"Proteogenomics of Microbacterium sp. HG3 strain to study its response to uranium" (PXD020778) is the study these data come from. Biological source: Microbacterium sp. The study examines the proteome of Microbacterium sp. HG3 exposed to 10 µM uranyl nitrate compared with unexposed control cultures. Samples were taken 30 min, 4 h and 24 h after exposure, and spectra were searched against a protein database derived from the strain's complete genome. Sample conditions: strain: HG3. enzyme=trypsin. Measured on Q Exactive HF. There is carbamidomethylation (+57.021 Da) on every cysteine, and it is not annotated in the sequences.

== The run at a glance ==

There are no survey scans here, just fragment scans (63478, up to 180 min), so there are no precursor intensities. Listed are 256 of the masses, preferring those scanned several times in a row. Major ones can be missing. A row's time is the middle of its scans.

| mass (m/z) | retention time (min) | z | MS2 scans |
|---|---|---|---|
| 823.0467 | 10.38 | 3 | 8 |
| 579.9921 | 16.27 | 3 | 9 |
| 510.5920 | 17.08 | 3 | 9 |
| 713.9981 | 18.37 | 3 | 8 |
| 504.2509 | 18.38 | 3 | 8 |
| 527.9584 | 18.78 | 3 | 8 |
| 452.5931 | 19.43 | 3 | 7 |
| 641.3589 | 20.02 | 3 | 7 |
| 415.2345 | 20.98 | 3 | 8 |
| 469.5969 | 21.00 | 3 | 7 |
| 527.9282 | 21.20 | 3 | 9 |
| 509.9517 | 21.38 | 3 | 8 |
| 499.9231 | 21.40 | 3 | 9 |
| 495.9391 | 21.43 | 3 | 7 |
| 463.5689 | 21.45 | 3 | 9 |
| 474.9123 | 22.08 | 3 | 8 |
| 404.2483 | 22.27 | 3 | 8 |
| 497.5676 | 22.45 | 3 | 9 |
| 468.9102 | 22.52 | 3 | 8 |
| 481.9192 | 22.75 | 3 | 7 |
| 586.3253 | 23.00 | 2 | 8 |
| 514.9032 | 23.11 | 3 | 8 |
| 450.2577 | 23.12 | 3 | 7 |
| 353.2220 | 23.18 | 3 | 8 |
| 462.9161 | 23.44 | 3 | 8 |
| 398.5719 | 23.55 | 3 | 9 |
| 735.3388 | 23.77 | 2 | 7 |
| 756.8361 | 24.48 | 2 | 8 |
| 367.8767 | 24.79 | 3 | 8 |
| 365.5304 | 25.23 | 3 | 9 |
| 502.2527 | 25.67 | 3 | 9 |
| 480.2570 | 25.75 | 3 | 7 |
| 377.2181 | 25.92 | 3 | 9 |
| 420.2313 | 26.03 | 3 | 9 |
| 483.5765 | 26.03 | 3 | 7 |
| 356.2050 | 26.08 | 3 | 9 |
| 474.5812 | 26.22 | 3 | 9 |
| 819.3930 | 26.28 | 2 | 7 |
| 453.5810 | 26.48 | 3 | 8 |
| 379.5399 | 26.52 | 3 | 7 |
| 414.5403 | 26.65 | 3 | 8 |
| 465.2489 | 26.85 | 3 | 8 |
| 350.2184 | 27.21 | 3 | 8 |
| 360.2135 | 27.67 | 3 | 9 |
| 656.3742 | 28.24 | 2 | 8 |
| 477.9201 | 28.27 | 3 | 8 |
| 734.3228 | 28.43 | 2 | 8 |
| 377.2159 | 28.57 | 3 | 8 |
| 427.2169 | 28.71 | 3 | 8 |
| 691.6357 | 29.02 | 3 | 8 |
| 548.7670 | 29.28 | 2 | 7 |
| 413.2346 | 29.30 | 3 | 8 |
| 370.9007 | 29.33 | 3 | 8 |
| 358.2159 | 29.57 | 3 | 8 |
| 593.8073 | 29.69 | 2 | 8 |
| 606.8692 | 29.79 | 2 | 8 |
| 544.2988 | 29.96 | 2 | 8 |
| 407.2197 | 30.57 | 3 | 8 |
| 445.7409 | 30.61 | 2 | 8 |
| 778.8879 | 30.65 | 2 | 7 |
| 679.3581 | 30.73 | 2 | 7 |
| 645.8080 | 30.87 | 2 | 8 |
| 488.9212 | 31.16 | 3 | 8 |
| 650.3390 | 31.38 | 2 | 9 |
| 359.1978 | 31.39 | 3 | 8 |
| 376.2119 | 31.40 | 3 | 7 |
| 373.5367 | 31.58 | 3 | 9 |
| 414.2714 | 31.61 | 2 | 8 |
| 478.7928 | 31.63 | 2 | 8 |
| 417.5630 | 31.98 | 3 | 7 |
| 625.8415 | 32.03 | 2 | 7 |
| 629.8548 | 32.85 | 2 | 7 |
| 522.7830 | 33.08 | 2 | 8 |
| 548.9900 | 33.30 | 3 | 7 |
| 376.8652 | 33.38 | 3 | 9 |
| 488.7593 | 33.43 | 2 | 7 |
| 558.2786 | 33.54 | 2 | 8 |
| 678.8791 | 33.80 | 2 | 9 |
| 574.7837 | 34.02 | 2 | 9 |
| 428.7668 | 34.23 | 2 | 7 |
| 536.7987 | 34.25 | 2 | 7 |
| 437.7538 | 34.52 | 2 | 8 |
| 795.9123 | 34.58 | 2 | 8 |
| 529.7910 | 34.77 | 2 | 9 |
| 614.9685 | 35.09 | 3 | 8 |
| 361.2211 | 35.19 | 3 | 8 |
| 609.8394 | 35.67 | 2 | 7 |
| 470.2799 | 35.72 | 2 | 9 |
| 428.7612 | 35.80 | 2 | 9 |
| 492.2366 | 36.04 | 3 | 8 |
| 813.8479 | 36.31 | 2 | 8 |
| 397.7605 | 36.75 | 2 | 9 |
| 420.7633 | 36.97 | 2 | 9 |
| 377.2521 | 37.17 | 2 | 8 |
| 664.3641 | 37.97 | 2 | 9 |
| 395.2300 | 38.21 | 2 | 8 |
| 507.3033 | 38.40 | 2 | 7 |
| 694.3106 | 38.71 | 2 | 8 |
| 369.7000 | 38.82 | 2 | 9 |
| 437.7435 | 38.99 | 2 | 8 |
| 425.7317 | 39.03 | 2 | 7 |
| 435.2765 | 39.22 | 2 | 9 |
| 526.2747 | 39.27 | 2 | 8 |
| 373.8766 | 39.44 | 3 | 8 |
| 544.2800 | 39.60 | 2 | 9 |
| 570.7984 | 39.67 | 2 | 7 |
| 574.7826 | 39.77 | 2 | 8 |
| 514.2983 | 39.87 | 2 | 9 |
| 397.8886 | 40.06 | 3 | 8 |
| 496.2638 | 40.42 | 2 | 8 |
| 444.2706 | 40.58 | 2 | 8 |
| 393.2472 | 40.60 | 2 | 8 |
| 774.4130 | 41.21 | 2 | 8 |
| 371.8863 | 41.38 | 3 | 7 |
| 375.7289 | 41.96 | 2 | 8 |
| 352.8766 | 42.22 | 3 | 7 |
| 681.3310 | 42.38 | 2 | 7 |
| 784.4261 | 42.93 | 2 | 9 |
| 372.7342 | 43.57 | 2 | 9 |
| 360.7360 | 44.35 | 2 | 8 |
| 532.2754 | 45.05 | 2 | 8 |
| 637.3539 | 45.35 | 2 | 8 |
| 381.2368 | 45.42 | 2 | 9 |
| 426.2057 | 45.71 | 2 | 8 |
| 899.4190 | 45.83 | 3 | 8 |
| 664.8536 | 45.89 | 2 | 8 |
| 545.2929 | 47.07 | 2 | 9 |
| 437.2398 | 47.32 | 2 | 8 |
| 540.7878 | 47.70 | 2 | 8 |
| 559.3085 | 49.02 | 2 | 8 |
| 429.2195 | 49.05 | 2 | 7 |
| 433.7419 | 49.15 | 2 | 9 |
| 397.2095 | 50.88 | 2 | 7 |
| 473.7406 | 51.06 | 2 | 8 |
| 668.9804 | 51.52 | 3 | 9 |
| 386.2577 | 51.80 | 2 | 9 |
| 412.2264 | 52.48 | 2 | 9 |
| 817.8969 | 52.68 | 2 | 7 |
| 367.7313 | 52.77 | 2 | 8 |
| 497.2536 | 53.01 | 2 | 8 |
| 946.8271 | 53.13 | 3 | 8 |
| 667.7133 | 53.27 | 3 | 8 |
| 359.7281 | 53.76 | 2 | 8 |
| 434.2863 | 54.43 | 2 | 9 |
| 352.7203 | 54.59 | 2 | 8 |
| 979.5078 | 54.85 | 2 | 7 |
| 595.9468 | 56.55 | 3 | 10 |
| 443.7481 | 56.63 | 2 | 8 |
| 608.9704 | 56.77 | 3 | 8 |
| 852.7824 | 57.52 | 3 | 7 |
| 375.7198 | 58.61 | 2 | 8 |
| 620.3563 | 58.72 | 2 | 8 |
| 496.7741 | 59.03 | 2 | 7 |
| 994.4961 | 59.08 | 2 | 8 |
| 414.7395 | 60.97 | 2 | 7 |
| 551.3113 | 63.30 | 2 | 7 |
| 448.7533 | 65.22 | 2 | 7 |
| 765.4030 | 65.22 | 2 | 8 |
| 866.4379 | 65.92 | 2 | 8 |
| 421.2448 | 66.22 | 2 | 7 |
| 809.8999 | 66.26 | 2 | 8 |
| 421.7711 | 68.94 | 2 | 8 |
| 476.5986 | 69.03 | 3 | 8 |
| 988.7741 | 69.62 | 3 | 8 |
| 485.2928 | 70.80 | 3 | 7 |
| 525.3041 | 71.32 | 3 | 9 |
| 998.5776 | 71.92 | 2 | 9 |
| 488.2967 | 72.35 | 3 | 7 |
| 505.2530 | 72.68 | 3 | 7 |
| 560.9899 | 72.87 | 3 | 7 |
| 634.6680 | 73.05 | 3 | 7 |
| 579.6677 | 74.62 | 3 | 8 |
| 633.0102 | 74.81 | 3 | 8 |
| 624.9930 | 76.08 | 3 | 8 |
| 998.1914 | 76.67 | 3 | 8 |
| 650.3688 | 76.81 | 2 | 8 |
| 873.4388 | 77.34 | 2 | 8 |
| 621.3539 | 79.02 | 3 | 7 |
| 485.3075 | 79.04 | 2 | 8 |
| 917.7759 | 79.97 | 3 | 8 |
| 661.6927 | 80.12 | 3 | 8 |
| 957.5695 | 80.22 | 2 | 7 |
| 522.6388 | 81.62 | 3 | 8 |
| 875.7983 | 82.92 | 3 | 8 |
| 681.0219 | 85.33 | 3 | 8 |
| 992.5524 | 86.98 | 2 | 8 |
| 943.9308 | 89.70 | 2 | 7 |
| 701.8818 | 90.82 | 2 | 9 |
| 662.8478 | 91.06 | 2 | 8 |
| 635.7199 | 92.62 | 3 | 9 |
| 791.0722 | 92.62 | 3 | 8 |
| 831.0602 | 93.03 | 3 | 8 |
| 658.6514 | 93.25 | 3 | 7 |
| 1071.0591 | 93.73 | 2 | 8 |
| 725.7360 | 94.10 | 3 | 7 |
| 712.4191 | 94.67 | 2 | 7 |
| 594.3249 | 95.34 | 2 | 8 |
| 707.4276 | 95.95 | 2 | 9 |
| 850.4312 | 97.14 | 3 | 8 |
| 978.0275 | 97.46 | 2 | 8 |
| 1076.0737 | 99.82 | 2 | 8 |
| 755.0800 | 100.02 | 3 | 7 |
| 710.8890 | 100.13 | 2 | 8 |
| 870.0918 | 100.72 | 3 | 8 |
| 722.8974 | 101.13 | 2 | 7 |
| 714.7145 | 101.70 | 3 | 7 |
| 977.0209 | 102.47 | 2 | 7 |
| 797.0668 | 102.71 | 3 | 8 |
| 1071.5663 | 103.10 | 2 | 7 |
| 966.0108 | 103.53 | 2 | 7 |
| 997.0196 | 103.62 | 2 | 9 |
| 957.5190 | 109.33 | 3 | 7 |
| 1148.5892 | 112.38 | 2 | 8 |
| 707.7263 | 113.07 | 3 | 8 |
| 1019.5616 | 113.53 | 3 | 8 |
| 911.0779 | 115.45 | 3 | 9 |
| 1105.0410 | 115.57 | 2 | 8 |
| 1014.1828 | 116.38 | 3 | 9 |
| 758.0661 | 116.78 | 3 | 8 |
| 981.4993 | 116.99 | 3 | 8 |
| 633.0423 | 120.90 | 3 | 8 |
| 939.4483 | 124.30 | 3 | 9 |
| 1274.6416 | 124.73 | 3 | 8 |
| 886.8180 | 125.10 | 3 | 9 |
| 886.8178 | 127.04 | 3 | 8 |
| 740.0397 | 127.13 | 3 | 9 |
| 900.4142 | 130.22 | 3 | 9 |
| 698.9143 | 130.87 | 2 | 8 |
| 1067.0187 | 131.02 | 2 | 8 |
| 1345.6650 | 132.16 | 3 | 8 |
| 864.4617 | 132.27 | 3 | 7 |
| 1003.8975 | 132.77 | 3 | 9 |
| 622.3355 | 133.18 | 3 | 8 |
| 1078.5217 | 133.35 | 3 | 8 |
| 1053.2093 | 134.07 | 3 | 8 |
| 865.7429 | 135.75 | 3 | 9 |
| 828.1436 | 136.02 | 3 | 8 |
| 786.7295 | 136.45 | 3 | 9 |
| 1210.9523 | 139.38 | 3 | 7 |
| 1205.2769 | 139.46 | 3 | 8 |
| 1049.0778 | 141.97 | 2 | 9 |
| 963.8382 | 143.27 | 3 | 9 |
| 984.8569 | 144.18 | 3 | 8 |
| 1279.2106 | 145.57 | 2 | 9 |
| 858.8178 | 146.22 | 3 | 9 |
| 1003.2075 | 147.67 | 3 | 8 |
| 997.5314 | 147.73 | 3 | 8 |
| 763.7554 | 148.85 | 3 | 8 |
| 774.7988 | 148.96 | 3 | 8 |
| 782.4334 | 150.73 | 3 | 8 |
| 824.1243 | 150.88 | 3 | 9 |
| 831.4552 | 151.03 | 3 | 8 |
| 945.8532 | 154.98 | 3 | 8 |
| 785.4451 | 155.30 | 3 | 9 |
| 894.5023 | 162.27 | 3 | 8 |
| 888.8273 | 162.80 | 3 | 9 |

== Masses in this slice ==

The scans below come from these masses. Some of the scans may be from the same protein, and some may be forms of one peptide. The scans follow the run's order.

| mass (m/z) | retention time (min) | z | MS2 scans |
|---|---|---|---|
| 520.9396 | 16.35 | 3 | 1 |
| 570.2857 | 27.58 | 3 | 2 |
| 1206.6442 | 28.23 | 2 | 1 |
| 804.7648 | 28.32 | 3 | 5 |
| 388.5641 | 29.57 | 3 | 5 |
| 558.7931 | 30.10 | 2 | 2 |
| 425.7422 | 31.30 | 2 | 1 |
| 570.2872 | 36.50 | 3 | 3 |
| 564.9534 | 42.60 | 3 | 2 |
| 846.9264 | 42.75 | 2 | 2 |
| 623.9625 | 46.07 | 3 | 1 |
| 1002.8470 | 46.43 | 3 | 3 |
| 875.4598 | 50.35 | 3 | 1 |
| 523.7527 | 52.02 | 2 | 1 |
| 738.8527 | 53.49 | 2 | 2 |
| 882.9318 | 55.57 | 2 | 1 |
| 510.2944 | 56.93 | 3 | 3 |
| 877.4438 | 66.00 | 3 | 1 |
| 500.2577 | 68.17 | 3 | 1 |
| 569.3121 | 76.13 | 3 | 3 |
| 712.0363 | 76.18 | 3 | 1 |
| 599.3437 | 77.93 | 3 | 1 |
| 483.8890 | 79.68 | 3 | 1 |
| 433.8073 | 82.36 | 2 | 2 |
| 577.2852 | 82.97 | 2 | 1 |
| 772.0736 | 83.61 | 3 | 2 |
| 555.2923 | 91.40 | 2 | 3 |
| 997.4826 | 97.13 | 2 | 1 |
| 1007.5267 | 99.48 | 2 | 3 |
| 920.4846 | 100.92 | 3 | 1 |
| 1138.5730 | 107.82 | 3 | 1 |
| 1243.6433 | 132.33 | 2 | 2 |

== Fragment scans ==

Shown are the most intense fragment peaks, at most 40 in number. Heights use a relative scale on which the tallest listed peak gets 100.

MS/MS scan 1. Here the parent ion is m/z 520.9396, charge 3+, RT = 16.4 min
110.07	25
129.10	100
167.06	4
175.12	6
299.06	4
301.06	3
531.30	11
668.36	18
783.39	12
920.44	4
Ranked matches:
1. GVKQEVHDHGWLR (good)
Source protein: GNAT family N-acetyltransferase (NMQ05_11190, A0ACD4B2B8, Microbacterium maritypicum)
Annotation: imm(H) (110.07), a2 (129.10), y1 (175.12), y4 (531.30), y5 (668.36), y6 (783.39), y7 (920.44)

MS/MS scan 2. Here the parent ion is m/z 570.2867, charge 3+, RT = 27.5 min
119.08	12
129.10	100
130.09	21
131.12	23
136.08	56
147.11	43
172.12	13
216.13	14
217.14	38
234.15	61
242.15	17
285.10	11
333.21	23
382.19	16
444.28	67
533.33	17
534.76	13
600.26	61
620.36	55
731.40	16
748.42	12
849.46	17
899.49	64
Ranked matches:
1. MIHM(ox)APYTQSSIVSK (good)
2. M(ox)IHMAPYTQSSIVSK (speculative)
The site of the modification is ambiguous.
Source protein: Fe-S cluster assembly protein SufB (sufB, A0ACD4BAD8, Microbacterium maritypicum)
Annotation, taking the likeliest candidate: y1-H2O (129.10), y1-NH3 (130.09), imm(Y) (136.08), y1 (147.11), y2-H2O (216.13), a2 (217.14), y2 (234.15), HM(ox) internal (285.10), y3 (333.21), b3 (382.19), y5 (533.33), b5 (600.26), y6 (620.36), y7-NH3 (731.40), y7 (748.42), y8 (849.46)

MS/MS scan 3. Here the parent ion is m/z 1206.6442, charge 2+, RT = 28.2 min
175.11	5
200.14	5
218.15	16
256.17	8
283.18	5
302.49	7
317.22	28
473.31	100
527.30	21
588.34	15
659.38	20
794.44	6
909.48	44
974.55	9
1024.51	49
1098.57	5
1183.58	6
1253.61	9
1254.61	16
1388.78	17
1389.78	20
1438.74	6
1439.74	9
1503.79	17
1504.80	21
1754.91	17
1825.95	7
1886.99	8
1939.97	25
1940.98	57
Ranked matches:
1. TTPARPVADDSAAGKTTIADGVVAK (good)
Annotation: a2 (175.11), y2-H2O (200.14), y2 (218.15), GVV internal (256.17), y3 (317.22), y5 (473.31), b5 (527.30), y6 (588.34), y7 (659.38), b8 (794.44), b9 (909.48), y10 (974.55), b10 (1024.51), b13 (1253.61), y15 (1388.78), y15 isotope (1389.78), b15 (1438.74), b15 isotope (1439.74), y16 (1503.79), y16 isotope (1504.80), b20 (1939.97), b20 isotope (1940.98)

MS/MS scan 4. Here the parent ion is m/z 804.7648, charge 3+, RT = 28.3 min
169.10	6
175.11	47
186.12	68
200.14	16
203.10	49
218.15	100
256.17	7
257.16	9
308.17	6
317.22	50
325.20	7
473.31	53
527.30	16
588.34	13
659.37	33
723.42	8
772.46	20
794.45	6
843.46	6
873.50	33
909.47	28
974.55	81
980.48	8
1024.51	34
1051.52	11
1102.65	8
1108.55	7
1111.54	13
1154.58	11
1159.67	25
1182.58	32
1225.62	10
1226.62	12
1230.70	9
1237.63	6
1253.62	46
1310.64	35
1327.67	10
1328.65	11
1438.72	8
The same neutral mass as scan 3, at another charge and at about the same time. Shared peaks include scan 3's b13, b15, y2, y3, y5, y6, y7 and y10.
Ranked matches:
1. TTPARPVADDSAAGKTTIADGVVAK (firm)
Annotation: PA internal (169.10), a2 (175.11), GK internal (186.12), y2-H2O (200.14), b2 (203.10), y2 (218.15), GVV internal (256.17), AGK internal (257.16), y3 (317.22), PAR internal (325.20), y5 (473.31), b5 (527.30), y6 (588.34), y7 (659.37), b7 (723.42), y8 (772.46), b8 (794.45), y9 (873.50), y10 (974.55), b10 (1024.51), y11 (1102.65), b11 (1111.54), a12 (1154.58), y12 (1159.67), b12 (1182.58), a13 (1225.62), a13 isotope (1226.62), y13 (1230.70), b13 (1253.62), b14 (1310.64), b15 (1438.72)

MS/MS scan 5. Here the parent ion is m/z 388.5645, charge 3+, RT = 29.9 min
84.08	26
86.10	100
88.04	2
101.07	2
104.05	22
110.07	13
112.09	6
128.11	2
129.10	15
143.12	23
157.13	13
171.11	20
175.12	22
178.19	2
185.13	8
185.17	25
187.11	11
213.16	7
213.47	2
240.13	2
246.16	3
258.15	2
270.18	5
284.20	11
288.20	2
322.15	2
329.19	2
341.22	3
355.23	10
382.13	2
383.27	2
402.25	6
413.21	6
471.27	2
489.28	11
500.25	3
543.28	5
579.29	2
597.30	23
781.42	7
Ranked matches:
1. VAVIAIPSHEK (firm)
Annotation: imm(K-NH3) (84.08), imm(L/I) (86.10), imm(H) (110.07), y1-H2O (129.10), a2 (143.12), IA-CO internal (157.13), b2 (171.11), IA internal (185.13), VI-CO internal (185.17), VI internal (213.16), y2-H2O (258.15), b3 (270.18), AVI internal (284.20), PSH internal (322.15), AVIA internal (355.23), b4 (383.27), y3 (413.21), y4 (500.25), y5-H2O (579.29), y5 (597.30), y7 (781.42)

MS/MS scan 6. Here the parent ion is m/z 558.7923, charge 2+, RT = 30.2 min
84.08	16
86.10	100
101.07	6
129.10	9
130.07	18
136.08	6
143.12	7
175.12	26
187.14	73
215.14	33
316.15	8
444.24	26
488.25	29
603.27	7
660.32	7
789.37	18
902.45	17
Ranked matches:
1. TLIETDPEAK (good)
Source protein: DNA polymerase III subunit alpha (dnaE, A0AAJ5VDJ0, Microbacterium maritypicum)
Annotation: imm(K-NH3) (84.08), imm(L/I) (86.10), y1-H2O (129.10), a2 (187.14), b2 (215.14), y4 (444.24), y6 (660.32), y7 (789.37), y8 (902.45)

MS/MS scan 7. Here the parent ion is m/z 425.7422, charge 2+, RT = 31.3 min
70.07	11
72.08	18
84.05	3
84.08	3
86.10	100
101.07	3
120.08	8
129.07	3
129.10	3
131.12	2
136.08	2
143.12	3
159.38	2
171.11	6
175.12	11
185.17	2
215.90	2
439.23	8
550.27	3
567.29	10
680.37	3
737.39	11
Ranked matches:
1. LGLQTYR (firm)
Source protein: Beta-glucosidase (F6W70_11570, A0AAD3X0G4, Microbacterium maritypicum)
Annotation: imm(Q-NH3) (84.05), imm(L/I) (86.10), imm(Q) (101.07), imm(Y) (136.08), a2 (143.12), b2 (171.11), y1 (175.12), y3 (439.23), y4-NH3 (550.27), y4 (567.29), y5 (680.37), y6 (737.39)

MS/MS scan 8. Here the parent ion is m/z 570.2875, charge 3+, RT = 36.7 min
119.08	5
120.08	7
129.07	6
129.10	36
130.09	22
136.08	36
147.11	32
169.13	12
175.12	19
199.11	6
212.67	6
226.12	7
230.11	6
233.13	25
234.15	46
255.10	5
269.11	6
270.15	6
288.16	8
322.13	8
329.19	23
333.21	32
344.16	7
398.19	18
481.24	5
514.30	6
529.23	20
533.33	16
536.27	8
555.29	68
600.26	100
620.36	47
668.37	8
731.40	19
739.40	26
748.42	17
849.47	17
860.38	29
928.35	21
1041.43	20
Same precursor as scan 2, but 9 min later. A modification may sit on another residue here, which would move the fragments between the two sites. The peaks in common include that scan's b5, y1, y2, y3, y5, y6, y7 and y8.
Ranked matches:
1. M(ox)IHMAPYTQSSIVSK (good)
2. MIHM(ox)APYTQSSIVSK (speculative)
The site of the modification is ambiguous.
Source protein: Fe-S cluster assembly protein SufB (sufB, A0ACD4BAD8, Microbacterium maritypicum)
Annotation, taking the likeliest candidate: y1-H2O (129.10), y1-NH3 (130.09), imm(Y) (136.08), y1 (147.11), TQ internal (230.11), a2 (233.13), y2 (234.15), HM internal (269.11), SSI-H2O internal (270.15), SSI internal (288.16), y3 (333.21), b3 (398.19), b4 (529.23), y5 (533.33), b5-CH4SO (536.27), y10 2+ (555.29), b5 (600.26), y6 (620.36), y7-NH3 (731.40), y7 (748.42), y8 (849.47), b7 (860.38)

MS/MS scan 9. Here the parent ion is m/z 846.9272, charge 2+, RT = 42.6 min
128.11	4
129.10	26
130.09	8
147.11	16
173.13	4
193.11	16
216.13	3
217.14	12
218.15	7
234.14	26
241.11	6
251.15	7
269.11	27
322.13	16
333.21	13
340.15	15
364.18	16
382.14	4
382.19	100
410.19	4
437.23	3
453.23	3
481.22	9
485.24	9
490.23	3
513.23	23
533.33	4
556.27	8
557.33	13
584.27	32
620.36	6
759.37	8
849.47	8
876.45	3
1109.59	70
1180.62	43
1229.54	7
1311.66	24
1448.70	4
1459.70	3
Relative to scan 2, the neutral mass is about 16.00 Da lighter. The peaks in common include that scan's b3, y1, y2, y3, y5, y6 and y8. Moved by the same mass: scan 2's b5 to 584.27.
Ranked matches:
1. MIHMAPYTQSSIVSK (firm)
Source protein: Fe-S cluster assembly protein SufB (sufB, A0ACD4BAD8, Microbacterium maritypicum)
Annotation: y1-H2O (129.10), y1-NH3 (130.09), y1 (147.11), y2-H2O (216.13), a2 (217.14), y2 (234.14), HM-CO internal (241.11), IH internal (251.15), HM internal (269.11), y3 (333.21), HMA internal (340.15), b3-H2O (364.18), b3 (382.19), IHMA internal (453.23), a4 (485.24), PYTQ internal (490.23), b4 (513.23), y5 (533.33), a5 (556.27), b5 (584.27), y6 (620.36), y8 (849.47), y10 (1109.59), y11 (1180.62), b11-H2O (1229.54), y12 (1311.66), b13 (1459.70)

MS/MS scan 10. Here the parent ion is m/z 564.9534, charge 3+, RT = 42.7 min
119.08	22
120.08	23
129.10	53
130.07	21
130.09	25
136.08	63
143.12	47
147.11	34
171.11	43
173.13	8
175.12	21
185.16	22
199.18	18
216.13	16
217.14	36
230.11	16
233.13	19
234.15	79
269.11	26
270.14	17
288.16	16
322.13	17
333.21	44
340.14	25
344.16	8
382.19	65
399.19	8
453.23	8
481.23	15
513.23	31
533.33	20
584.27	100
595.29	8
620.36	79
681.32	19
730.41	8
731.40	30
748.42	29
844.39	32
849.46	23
The same neutral mass as scan 9, at another charge and at about the same time. Recurring here: scan 9's b4, b5, y1, y2, y3, y5, y6 and y8.
Ranked matches:
1. MIHMAPYTQSSIVSK (firm)
Source protein: Fe-S cluster assembly protein SufB (sufB, A0ACD4BAD8, Microbacterium maritypicum)
Annotation: y1-H2O (129.10), y1-NH3 (130.09), imm(Y) (136.08), y1 (147.11), y2-H2O (216.13), a2 (217.14), TQ internal (230.11), y2 (234.15), HM internal (269.11), SSI-H2O internal (270.14), SSI internal (288.16), y3 (333.21), HMA internal (340.14), b3 (382.19), b4 (513.23), y5 (533.33), b5 (584.27), y6 (620.36), b6 (681.32), y7-H2O (730.41), y7-NH3 (731.40), y7 (748.42), b7 (844.39), y8 (849.46)

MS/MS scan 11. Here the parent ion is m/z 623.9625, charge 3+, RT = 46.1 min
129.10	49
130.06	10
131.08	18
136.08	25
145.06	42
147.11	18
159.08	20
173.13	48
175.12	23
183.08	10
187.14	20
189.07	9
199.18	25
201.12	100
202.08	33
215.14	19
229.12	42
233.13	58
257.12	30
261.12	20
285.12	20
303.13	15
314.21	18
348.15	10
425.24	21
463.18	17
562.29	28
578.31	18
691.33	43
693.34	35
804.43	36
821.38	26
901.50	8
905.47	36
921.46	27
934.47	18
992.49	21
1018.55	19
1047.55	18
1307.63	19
Ranked matches:
1. SGGTPYSDLADIDTDKSK (firm)
Annotation: y1-H2O (129.10), imm(Y) (136.08), b2 (145.06), y1 (147.11), b3 (202.08), b4-H2O (285.12), b4 (303.13), PYS internal (348.15), PYSD internal (463.18), y5 (578.31), y6 (693.34), y8 (921.46), y9 (992.49), y12 (1307.63)

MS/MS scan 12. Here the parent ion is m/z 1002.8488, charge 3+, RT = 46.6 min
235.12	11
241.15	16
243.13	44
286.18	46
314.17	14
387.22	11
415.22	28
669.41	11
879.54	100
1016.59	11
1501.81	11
Ranked matches:
1. TALEAGADVNTEPHVAHNYHPLPVNIAR (tentative)
Annotation: PH internal (235.12), LE internal (243.13), b3 (286.18), ALE internal (314.17), a4 (387.22), b4 (415.22), y6 (669.41), y8 (879.54), y9 (1016.59), y13 (1501.81)

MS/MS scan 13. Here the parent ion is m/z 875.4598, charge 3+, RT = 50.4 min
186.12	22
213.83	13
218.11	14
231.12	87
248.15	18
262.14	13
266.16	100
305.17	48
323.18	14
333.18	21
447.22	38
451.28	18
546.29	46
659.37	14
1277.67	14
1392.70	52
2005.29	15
Ranked matches:
1. GKHKPTFANHIDSGDFVIIVNADK at M+1 (good)
2. GKHKPTFAN(deam)HIDSGDFVIIVNADK (speculative)
A deamidated peptide is hard to tell from a heavier isotope of the unmodified one.
Annotation, taking the likeliest candidate: b2 (186.12), y2 (262.14), KH internal (266.16), b3-H2O (305.17), b3 (323.18), y3 (333.18), y4 (447.22), b4 (451.28), y5 (546.29), y6 (659.37), y12 (1277.67), y13 (1392.70)

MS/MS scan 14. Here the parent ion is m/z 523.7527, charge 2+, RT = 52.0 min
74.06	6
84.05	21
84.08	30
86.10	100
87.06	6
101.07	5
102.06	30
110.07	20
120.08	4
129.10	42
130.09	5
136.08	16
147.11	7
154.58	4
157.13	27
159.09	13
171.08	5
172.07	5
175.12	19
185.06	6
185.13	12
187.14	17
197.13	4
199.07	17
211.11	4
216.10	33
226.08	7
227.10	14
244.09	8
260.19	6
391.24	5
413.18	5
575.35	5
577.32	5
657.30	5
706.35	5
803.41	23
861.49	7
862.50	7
Ranked matches:
1. NEPEWMLK (firm)
Source protein: Fe-S cluster assembly protein SufB (sufB, A0ACD4BAD8, Microbacterium maritypicum)
Annotation: imm(E-H2O) (84.05), imm(K-NH3) (84.08), imm(L/I) (86.10), a1 (87.06), imm(E) (102.06), y1-H2O (129.10), y1-NH3 (130.09), y1 (147.11), imm(W) (159.09), a2 (216.10), b2-H2O (226.08), b2 (244.09), y2 (260.19), y3 (391.24), PEW internal (413.18), y5 (706.35), y6 (803.41)

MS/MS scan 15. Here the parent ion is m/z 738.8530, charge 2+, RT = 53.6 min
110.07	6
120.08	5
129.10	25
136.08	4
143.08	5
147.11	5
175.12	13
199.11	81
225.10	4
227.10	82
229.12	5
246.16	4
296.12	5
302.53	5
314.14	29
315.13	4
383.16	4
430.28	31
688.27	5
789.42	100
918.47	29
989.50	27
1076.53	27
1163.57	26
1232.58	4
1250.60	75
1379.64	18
Ranked matches: unassigned

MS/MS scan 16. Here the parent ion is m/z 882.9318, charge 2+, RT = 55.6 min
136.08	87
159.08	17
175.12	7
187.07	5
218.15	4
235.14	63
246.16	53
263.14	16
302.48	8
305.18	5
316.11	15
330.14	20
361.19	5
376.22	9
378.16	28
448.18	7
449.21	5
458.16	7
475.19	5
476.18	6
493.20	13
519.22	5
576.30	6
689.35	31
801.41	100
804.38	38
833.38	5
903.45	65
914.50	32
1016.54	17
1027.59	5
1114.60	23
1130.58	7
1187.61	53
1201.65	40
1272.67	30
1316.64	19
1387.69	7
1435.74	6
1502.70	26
Ranked matches:
1. YVDAEGNIVDSQLDAR (good)
Source protein: Sugar-binding transcriptional regulator (NMQ05_07525, A0ACD4B9P1, Microbacterium maritypicum)
Annotation: imm(Y) (136.08), y1 (175.12), DA internal (187.07), a2 (235.14), y2 (246.16), b2 (263.14), DAE internal (316.11), y3 (361.19), b3 (378.16), b4 (449.21), y6 (689.35), y7 (804.38), y8 (903.45), y9 (1016.54), y10 (1130.58), y11 (1187.61), y12 (1316.64), y13 (1387.69), y14 (1502.70)
Likely also present: TGGNYASSLLPQAEASAK (2+), giving b2 (159.08), y2 (218.15), y3 (305.18), b4 (330.14), y4 (376.22), b5 (493.20), y6 (576.30), y8 (801.41), y11 (1114.60), y12 (1201.65), y13 (1272.67), y14 (1435.74)

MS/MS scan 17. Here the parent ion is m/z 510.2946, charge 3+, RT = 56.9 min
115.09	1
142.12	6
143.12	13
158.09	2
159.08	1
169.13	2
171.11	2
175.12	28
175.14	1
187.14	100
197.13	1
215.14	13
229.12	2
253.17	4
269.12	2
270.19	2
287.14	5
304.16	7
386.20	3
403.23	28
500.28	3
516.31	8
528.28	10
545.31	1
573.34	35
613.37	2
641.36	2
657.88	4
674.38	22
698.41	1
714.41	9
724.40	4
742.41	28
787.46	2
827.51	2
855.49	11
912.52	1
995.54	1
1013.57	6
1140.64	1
Ranked matches:
1. TIIREELTGIVER (firm)
Annotation: GI-CO internal (143.12), y1-NH3 (158.09), TG internal (159.08), GI internal (171.11), y1 (175.12), a2 (187.14), b2-H2O (197.13), b2 (215.14), VE internal (229.12), IR internal (270.19), y2-NH3 (287.14), y2 (304.16), y3-NH3 (386.20), y3 (403.23), y4 (516.31), IREE internal (528.28), y5 (573.34), b5 (613.37), y11 2+ (657.88), y6 (674.38), y12 2+ (714.41), b6-H2O (724.40), b6 (742.41), y7 (787.46), b7 (855.49), b9-H2O (995.54), b9 (1013.57)

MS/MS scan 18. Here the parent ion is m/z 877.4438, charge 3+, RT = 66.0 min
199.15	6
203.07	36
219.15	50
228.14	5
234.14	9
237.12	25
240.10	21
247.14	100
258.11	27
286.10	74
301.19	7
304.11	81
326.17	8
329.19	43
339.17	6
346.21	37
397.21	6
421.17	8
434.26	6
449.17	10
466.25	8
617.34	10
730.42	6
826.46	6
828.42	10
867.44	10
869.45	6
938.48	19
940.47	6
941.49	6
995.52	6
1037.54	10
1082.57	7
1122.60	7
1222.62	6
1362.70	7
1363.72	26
Ranked matches:
1. SDTYPAIDIRVDDVQLGHEATVSK at M+1 (good)
2. SDTYPAIDIRVDDVQ(deam)LGHEATVSK (speculative)
A deamidated peptide is hard to tell from a heavier isotope of the unmodified one.
Source protein: Fe-S cluster assembly protein SufB (sufB, A0ACD4BAD8, Microbacterium maritypicum)
Annotation, taking the likeliest candidate: b2 (203.07), y2 (234.14), b3-H2O (286.10), b3 (304.11), PAID internal (397.21), y4 (434.26), b4-H2O (449.17), y8 (828.42), y9 (941.49)

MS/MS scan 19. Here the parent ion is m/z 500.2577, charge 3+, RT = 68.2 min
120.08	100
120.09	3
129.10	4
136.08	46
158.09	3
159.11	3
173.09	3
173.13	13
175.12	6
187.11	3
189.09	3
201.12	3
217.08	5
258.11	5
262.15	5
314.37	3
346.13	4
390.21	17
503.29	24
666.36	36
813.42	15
Ranked matches:
1. VSEEQLFYLQSR (firm)
Source protein: Fe-S cluster assembly protein SufB (sufB, A0ACD4BAD8, Microbacterium maritypicum)
Annotation: imm(F) (120.08), imm(Y) (136.08), y1-NH3 (158.09), a2 (159.11), y1 (175.12), b2 (187.11), SE-CO internal (189.09), SE internal (217.08), EQ internal (258.11), y2 (262.15), SEE internal (346.13), y3 (390.21), y4 (503.29), y5 (666.36), y6 (813.42)

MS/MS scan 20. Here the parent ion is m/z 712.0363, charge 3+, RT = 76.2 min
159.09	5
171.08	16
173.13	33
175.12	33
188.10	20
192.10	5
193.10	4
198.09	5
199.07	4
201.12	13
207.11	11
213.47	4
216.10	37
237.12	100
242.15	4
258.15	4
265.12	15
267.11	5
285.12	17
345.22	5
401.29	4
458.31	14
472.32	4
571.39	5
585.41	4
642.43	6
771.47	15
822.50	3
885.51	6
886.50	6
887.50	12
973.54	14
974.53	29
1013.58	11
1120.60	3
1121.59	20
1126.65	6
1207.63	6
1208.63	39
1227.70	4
Ranked matches:
1. TYTEFQHTLQQDAILAVR (firm)
Source protein: DNA polymerase III subunit alpha (dnaE, A0AAJ5VDJ0, Microbacterium maritypicum)
Annotation: y1 (175.12), a2 (237.12), b2 (265.12), y3 (345.22), y4 (458.31), y5 (571.39), y6 (642.43), y8 (885.51), y9 (1013.58), y10 (1126.65), y11 (1227.70)
Likely also present: NTSFSDGELALLR (2+), giving b2 (216.10), y4 (472.32), y5 (585.41), y7 (771.47), y8 (886.50), y9 (973.54), y10 (1120.60), y11 (1207.63)

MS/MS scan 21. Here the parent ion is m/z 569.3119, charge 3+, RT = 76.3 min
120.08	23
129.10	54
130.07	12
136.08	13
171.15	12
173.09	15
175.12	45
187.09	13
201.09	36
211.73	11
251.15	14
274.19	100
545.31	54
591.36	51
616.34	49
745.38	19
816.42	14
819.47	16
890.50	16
Ranked matches:
1. LHLGAVLDAAEAGVDVR (firm)
Source protein: Beta-glucosidase (F6W70_11570, A0AAD3X0G4, Microbacterium maritypicum)
Annotation: AE-CO internal (173.09), y1 (175.12), AE internal (201.09), b2 (251.15), y2 (274.19), y5 (545.31), b6 (591.36), y6 (616.34), y7 (745.38), y8 (816.42), b8 (819.47), b9 (890.50)

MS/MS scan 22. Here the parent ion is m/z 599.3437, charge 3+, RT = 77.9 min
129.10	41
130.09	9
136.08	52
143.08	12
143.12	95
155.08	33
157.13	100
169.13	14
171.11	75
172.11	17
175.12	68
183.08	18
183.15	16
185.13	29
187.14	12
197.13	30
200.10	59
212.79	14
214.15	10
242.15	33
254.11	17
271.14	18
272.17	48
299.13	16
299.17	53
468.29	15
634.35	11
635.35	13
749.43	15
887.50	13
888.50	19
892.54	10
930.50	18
Ranked matches:
1. VAQAAADFLTALRPVPR (good)
Source protein: Sugar-binding transcriptional regulator (NMQ05_07525, A0ACD4B9P1, Microbacterium maritypicum)
Annotation: a2 (143.12), b2 (171.11), y1 (175.12), AQA internal (271.14), y2 (272.17), b3 (299.17), y4 (468.29), y11-NH3 2+ (634.35), y14 2+ (749.43), y8-NH3 (892.54)

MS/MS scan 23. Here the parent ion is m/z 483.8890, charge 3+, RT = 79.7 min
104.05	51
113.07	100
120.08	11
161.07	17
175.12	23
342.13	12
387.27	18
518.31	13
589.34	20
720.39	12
Ranked matches:
1. GMPEDEAMAMIVR (good)
Source protein: Fe-S cluster assembly protein SufB (sufB, A0ACD4BAD8, Microbacterium maritypicum)
Annotation: imm(M) (104.05), a2 (161.07), y1 (175.12), PED internal (342.13), y3 (387.27), y4 (518.31), y5 (589.34), y6 (720.39)

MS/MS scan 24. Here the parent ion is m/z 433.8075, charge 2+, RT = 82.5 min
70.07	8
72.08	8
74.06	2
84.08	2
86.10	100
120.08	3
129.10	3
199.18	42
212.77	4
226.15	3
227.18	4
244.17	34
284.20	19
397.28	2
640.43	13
Ranked matches:
1. LLGLLLPK (firm)
Annotation: imm(P) (70.07), imm(K-NH3) (84.08), imm(L/I) (86.10), y1-H2O (129.10), a2 (199.18), y2-H2O (226.15), b2 (227.18), y2 (244.17), b3 (284.20), b4 (397.28), y6 (640.43)

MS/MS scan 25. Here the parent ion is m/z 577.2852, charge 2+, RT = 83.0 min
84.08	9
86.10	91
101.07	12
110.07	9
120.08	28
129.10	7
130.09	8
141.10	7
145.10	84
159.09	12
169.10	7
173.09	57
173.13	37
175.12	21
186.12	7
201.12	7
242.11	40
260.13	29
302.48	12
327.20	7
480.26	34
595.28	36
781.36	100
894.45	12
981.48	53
Ranked matches:
1. TASIWDAFSR (firm)
Source protein: Beta-glucosidase (F6W70_11570, A0AAD3X0G4, Microbacterium maritypicum)
Annotation: imm(L/I) (86.10), imm(F) (120.08), a2 (145.10), imm(W) (159.09), b2 (173.09), SI-CO internal (173.13), y1 (175.12), SI internal (201.12), b3-H2O (242.11), b3 (260.13), y4 (480.26), y5 (595.28), y6 (781.36), y7 (894.45), y8 (981.48)

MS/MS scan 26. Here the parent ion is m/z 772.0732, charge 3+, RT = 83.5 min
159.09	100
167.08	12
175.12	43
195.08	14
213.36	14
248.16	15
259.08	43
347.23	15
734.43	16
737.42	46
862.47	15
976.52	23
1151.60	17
Ranked matches:
1. VRYTTIQNWSNNVYNLVTK at M+1 (good)
Source protein: Fe-S cluster assembly protein SufB (sufB, A0ACD4BAD8, Microbacterium maritypicum)
Annotation: imm(W) (159.09), y2 (248.16), y3 (347.23), b6 (734.43), y6 (737.42), b7 (862.47), b8 (976.52), y10 (1151.60)

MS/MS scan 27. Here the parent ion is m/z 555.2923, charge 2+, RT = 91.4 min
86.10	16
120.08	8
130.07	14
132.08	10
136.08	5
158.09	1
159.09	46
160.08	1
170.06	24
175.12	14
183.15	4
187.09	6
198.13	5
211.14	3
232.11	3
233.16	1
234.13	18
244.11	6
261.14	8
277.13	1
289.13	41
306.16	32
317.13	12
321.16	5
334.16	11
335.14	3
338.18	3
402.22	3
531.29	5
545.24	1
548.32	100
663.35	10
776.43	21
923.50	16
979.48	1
Ranked matches:
1. WFLDPIYR (firm)
Source protein: Beta-glucosidase (F6W70_11570, A0AAD3X0G4, Microbacterium maritypicum)
Annotation: imm(L/I) (86.10), imm(F) (120.08), imm(Y) (136.08), y1-NH3 (158.09), imm(W) (159.09), y1 (175.12), PI-CO internal (183.15), PI internal (211.14), a2 (306.16), y2-NH3 (321.16), b2 (334.16), y2 (338.18), y4-NH3 (531.29), y4 (548.32), y5 (663.35), y6 (776.43), y7 (923.50)

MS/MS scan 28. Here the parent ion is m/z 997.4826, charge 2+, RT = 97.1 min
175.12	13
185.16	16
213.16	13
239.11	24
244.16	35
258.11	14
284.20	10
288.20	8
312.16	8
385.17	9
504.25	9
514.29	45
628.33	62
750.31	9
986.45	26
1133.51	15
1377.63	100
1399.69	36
Ranked matches:
1. VLAEGFPFFGGEDPSAEPK (good)
Annotation: a2 (185.16), b2 (213.16), y2 (244.16), AEG internal (258.11), b3 (284.20), PSAE internal (385.17), y6 (628.33), y10 (986.45), y11 (1133.51), y13 (1377.63)

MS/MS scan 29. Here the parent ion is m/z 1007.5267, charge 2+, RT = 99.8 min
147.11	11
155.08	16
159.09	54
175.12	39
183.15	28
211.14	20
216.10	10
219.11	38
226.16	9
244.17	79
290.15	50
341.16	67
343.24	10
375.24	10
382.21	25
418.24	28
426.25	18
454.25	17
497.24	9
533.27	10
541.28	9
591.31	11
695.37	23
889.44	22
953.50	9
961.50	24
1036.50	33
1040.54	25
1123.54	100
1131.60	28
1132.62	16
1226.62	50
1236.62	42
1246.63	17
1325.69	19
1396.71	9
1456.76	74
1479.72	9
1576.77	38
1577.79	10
Ranked matches:
1. FAALNTAVWSGGSFVYVPK (firm)
Source protein: Fe-S cluster assembly protein SufB (sufB, A0ACD4BAD8, Microbacterium maritypicum)
Annotation: y1 (147.11), imm(W) (159.09), b2 (219.11), y2-H2O (226.16), y2 (244.17), b3 (290.15), y3 (343.24), y9 (953.50), y10 (1040.54), y11 (1226.62), y12 (1325.69), y13 (1396.71)

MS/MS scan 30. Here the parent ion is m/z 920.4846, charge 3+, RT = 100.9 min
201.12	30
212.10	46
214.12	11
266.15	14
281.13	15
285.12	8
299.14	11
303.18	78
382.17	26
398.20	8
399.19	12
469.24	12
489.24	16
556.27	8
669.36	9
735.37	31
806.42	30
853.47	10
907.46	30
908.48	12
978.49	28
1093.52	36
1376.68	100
Ranked matches:
1. SIASGASILALPNSTPSVDATAFVADGAR (good)
Annotation: b2 (201.12), PN internal (212.10), PNS-H2O internal (281.13), PNS internal (299.14), y3 (303.18), b5-H2O (398.20), PSVD internal (399.19), b6-H2O (469.24), y5 (489.24), b7-H2O (556.27), b8-H2O (669.36), y7 (735.37), y8 (806.42), b10-H2O (853.47), y9 (907.46), y10 (978.49), y11 (1093.52), y14 (1376.68)

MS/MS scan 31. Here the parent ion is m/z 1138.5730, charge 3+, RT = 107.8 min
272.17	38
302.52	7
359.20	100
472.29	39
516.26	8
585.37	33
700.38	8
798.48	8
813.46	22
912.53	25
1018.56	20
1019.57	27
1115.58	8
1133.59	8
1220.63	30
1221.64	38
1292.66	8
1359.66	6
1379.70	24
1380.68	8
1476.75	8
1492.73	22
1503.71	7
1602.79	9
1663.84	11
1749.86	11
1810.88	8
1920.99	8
Ranked matches: no confident match
A peptide near this m/z would explain some peaks: RFPDAILVSDEDGSVFGLNSASDGYNVIISPR (3+), giving y2 (272.17), y3 (359.20), y4 (472.29), b4 (516.26), y5 (585.37), b6 (700.38), y7 (798.48), b7 (813.46), b8 (912.53), y10 (1133.59), y11 (1220.63), y14 (1492.73)

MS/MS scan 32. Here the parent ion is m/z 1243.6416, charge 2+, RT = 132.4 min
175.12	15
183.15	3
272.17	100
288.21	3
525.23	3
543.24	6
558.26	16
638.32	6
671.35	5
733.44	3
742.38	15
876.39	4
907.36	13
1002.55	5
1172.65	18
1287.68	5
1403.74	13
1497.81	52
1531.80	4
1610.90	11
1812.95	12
Ranked matches:
1. STVDGTLSDLPLDGLFIAIGNDPR (good)
Annotation: y1 (175.12), y2 (272.17), b6-H2O (543.24), y5 (558.26), y6 (671.35), y7 (742.38), b9 (876.39), y9 (1002.55), y11 (1172.65), y12 (1287.68), y14 (1497.81), y15 (1610.90), y17 (1812.95)

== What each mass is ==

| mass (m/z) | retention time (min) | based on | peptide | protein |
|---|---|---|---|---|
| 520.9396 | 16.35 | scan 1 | GVKQEVHDHGWLR | GNAT family N-acetyltransferase (A0ACD4B2B8) |
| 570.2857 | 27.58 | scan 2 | MIHM(ox)APYTQSSIVSK (site uncertain) | sufB |
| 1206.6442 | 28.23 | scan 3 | TTPARPVADDSAAGKTTIADGVVAK | - |
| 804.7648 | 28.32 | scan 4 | TTPARPVADDSAAGKTTIADGVVAK | - |
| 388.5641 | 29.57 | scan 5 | VAVIAIPSHEK | - |
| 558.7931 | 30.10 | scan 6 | TLIETDPEAK | dnaE |
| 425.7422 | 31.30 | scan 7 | LGLQTYR | Beta-glucosidase (A0AAD3X0G4) |
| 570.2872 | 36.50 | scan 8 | M(ox)IHMAPYTQSSIVSK (site uncertain) | sufB |
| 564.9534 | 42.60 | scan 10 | MIHMAPYTQSSIVSK | sufB |
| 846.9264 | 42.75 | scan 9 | MIHMAPYTQSSIVSK | sufB |
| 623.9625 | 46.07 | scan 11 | SGGTPYSDLADIDTDKSK | - |
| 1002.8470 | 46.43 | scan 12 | TALEAGADVNTEPHVAHNYHPLPVNIAR (uncertain) | - |
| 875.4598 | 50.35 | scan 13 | GKHKPTFANHIDSGDFVIIVNADK at M+1 | - |
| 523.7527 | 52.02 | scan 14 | NEPEWMLK | sufB |
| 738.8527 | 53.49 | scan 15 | no label | - |
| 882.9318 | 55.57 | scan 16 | YVDAEGNIVDSQLDAR | Sugar-binding transcriptional regulator (A0ACD4B9P1) |
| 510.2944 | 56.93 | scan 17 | TIIREELTGIVER | - |
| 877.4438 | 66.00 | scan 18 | SDTYPAIDIRVDDVQLGHEATVSK at M+1 | sufB |
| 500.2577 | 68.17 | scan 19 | VSEEQLFYLQSR | sufB |
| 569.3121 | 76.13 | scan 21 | LHLGAVLDAAEAGVDVR | Beta-glucosidase (A0AAD3X0G4) |
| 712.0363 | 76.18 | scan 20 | TYTEFQHTLQQDAILAVR | dnaE |
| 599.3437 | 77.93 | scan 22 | VAQAAADFLTALRPVPR | Sugar-binding transcriptional regulator (A0ACD4B9P1) |
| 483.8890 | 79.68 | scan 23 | GMPEDEAMAMIVR | sufB |
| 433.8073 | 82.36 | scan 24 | LLGLLLPK | - |
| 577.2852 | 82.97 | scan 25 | TASIWDAFSR | Beta-glucosidase (A0AAD3X0G4) |
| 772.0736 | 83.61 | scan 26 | VRYTTIQNWSNNVYNLVTK at M+1 | sufB |
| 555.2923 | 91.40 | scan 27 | WFLDPIYR | Beta-glucosidase (A0AAD3X0G4) |
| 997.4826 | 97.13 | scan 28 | VLAEGFPFFGGEDPSAEPK | - |
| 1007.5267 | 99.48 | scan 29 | FAALNTAVWSGGSFVYVPK | sufB |
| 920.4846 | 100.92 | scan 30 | SIASGASILALPNSTPSVDATAFVADGAR | - |
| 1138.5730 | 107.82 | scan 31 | no label | - |
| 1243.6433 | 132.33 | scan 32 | STVDGTLSDLPLDGLFIAIGNDPR | - |

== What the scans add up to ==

- Scans 2, 8, 9, 10, 14, 18, 19, 23, 26 and 29: 7 peptides of Fe-S cluster assembly protein SufB (sufB, A0ACD4BAD8, Microbacterium maritypicum). These scans cover residues 48-55, 179-197, 263-281, 338-352 and 393-441 of its 472 residues.
- Scans 6 and 20: 2 peptides of DNA polymerase III subunit alpha (dnaE, A0AAJ5VDJ0, Microbacterium maritypicum). These scans cover residues 506-515 and 1055-1072 of its 1172 residues.
- Scans 7, 21, 25 and 27: 4 peptides of Beta-glucosidase (F6W70_11570, A0AAD3X0G4, Microbacterium maritypicum). These scans cover residues 33-42, 73-79, 251-258 and 412-428 of its 479 residues.
- Scans 16 and 22: 2 peptides of Sugar-binding transcriptional regulator (NMQ05_07525, A0ACD4B9P1, Microbacterium maritypicum). These scans cover residues 91-107 and 242-257 of its 311 residues.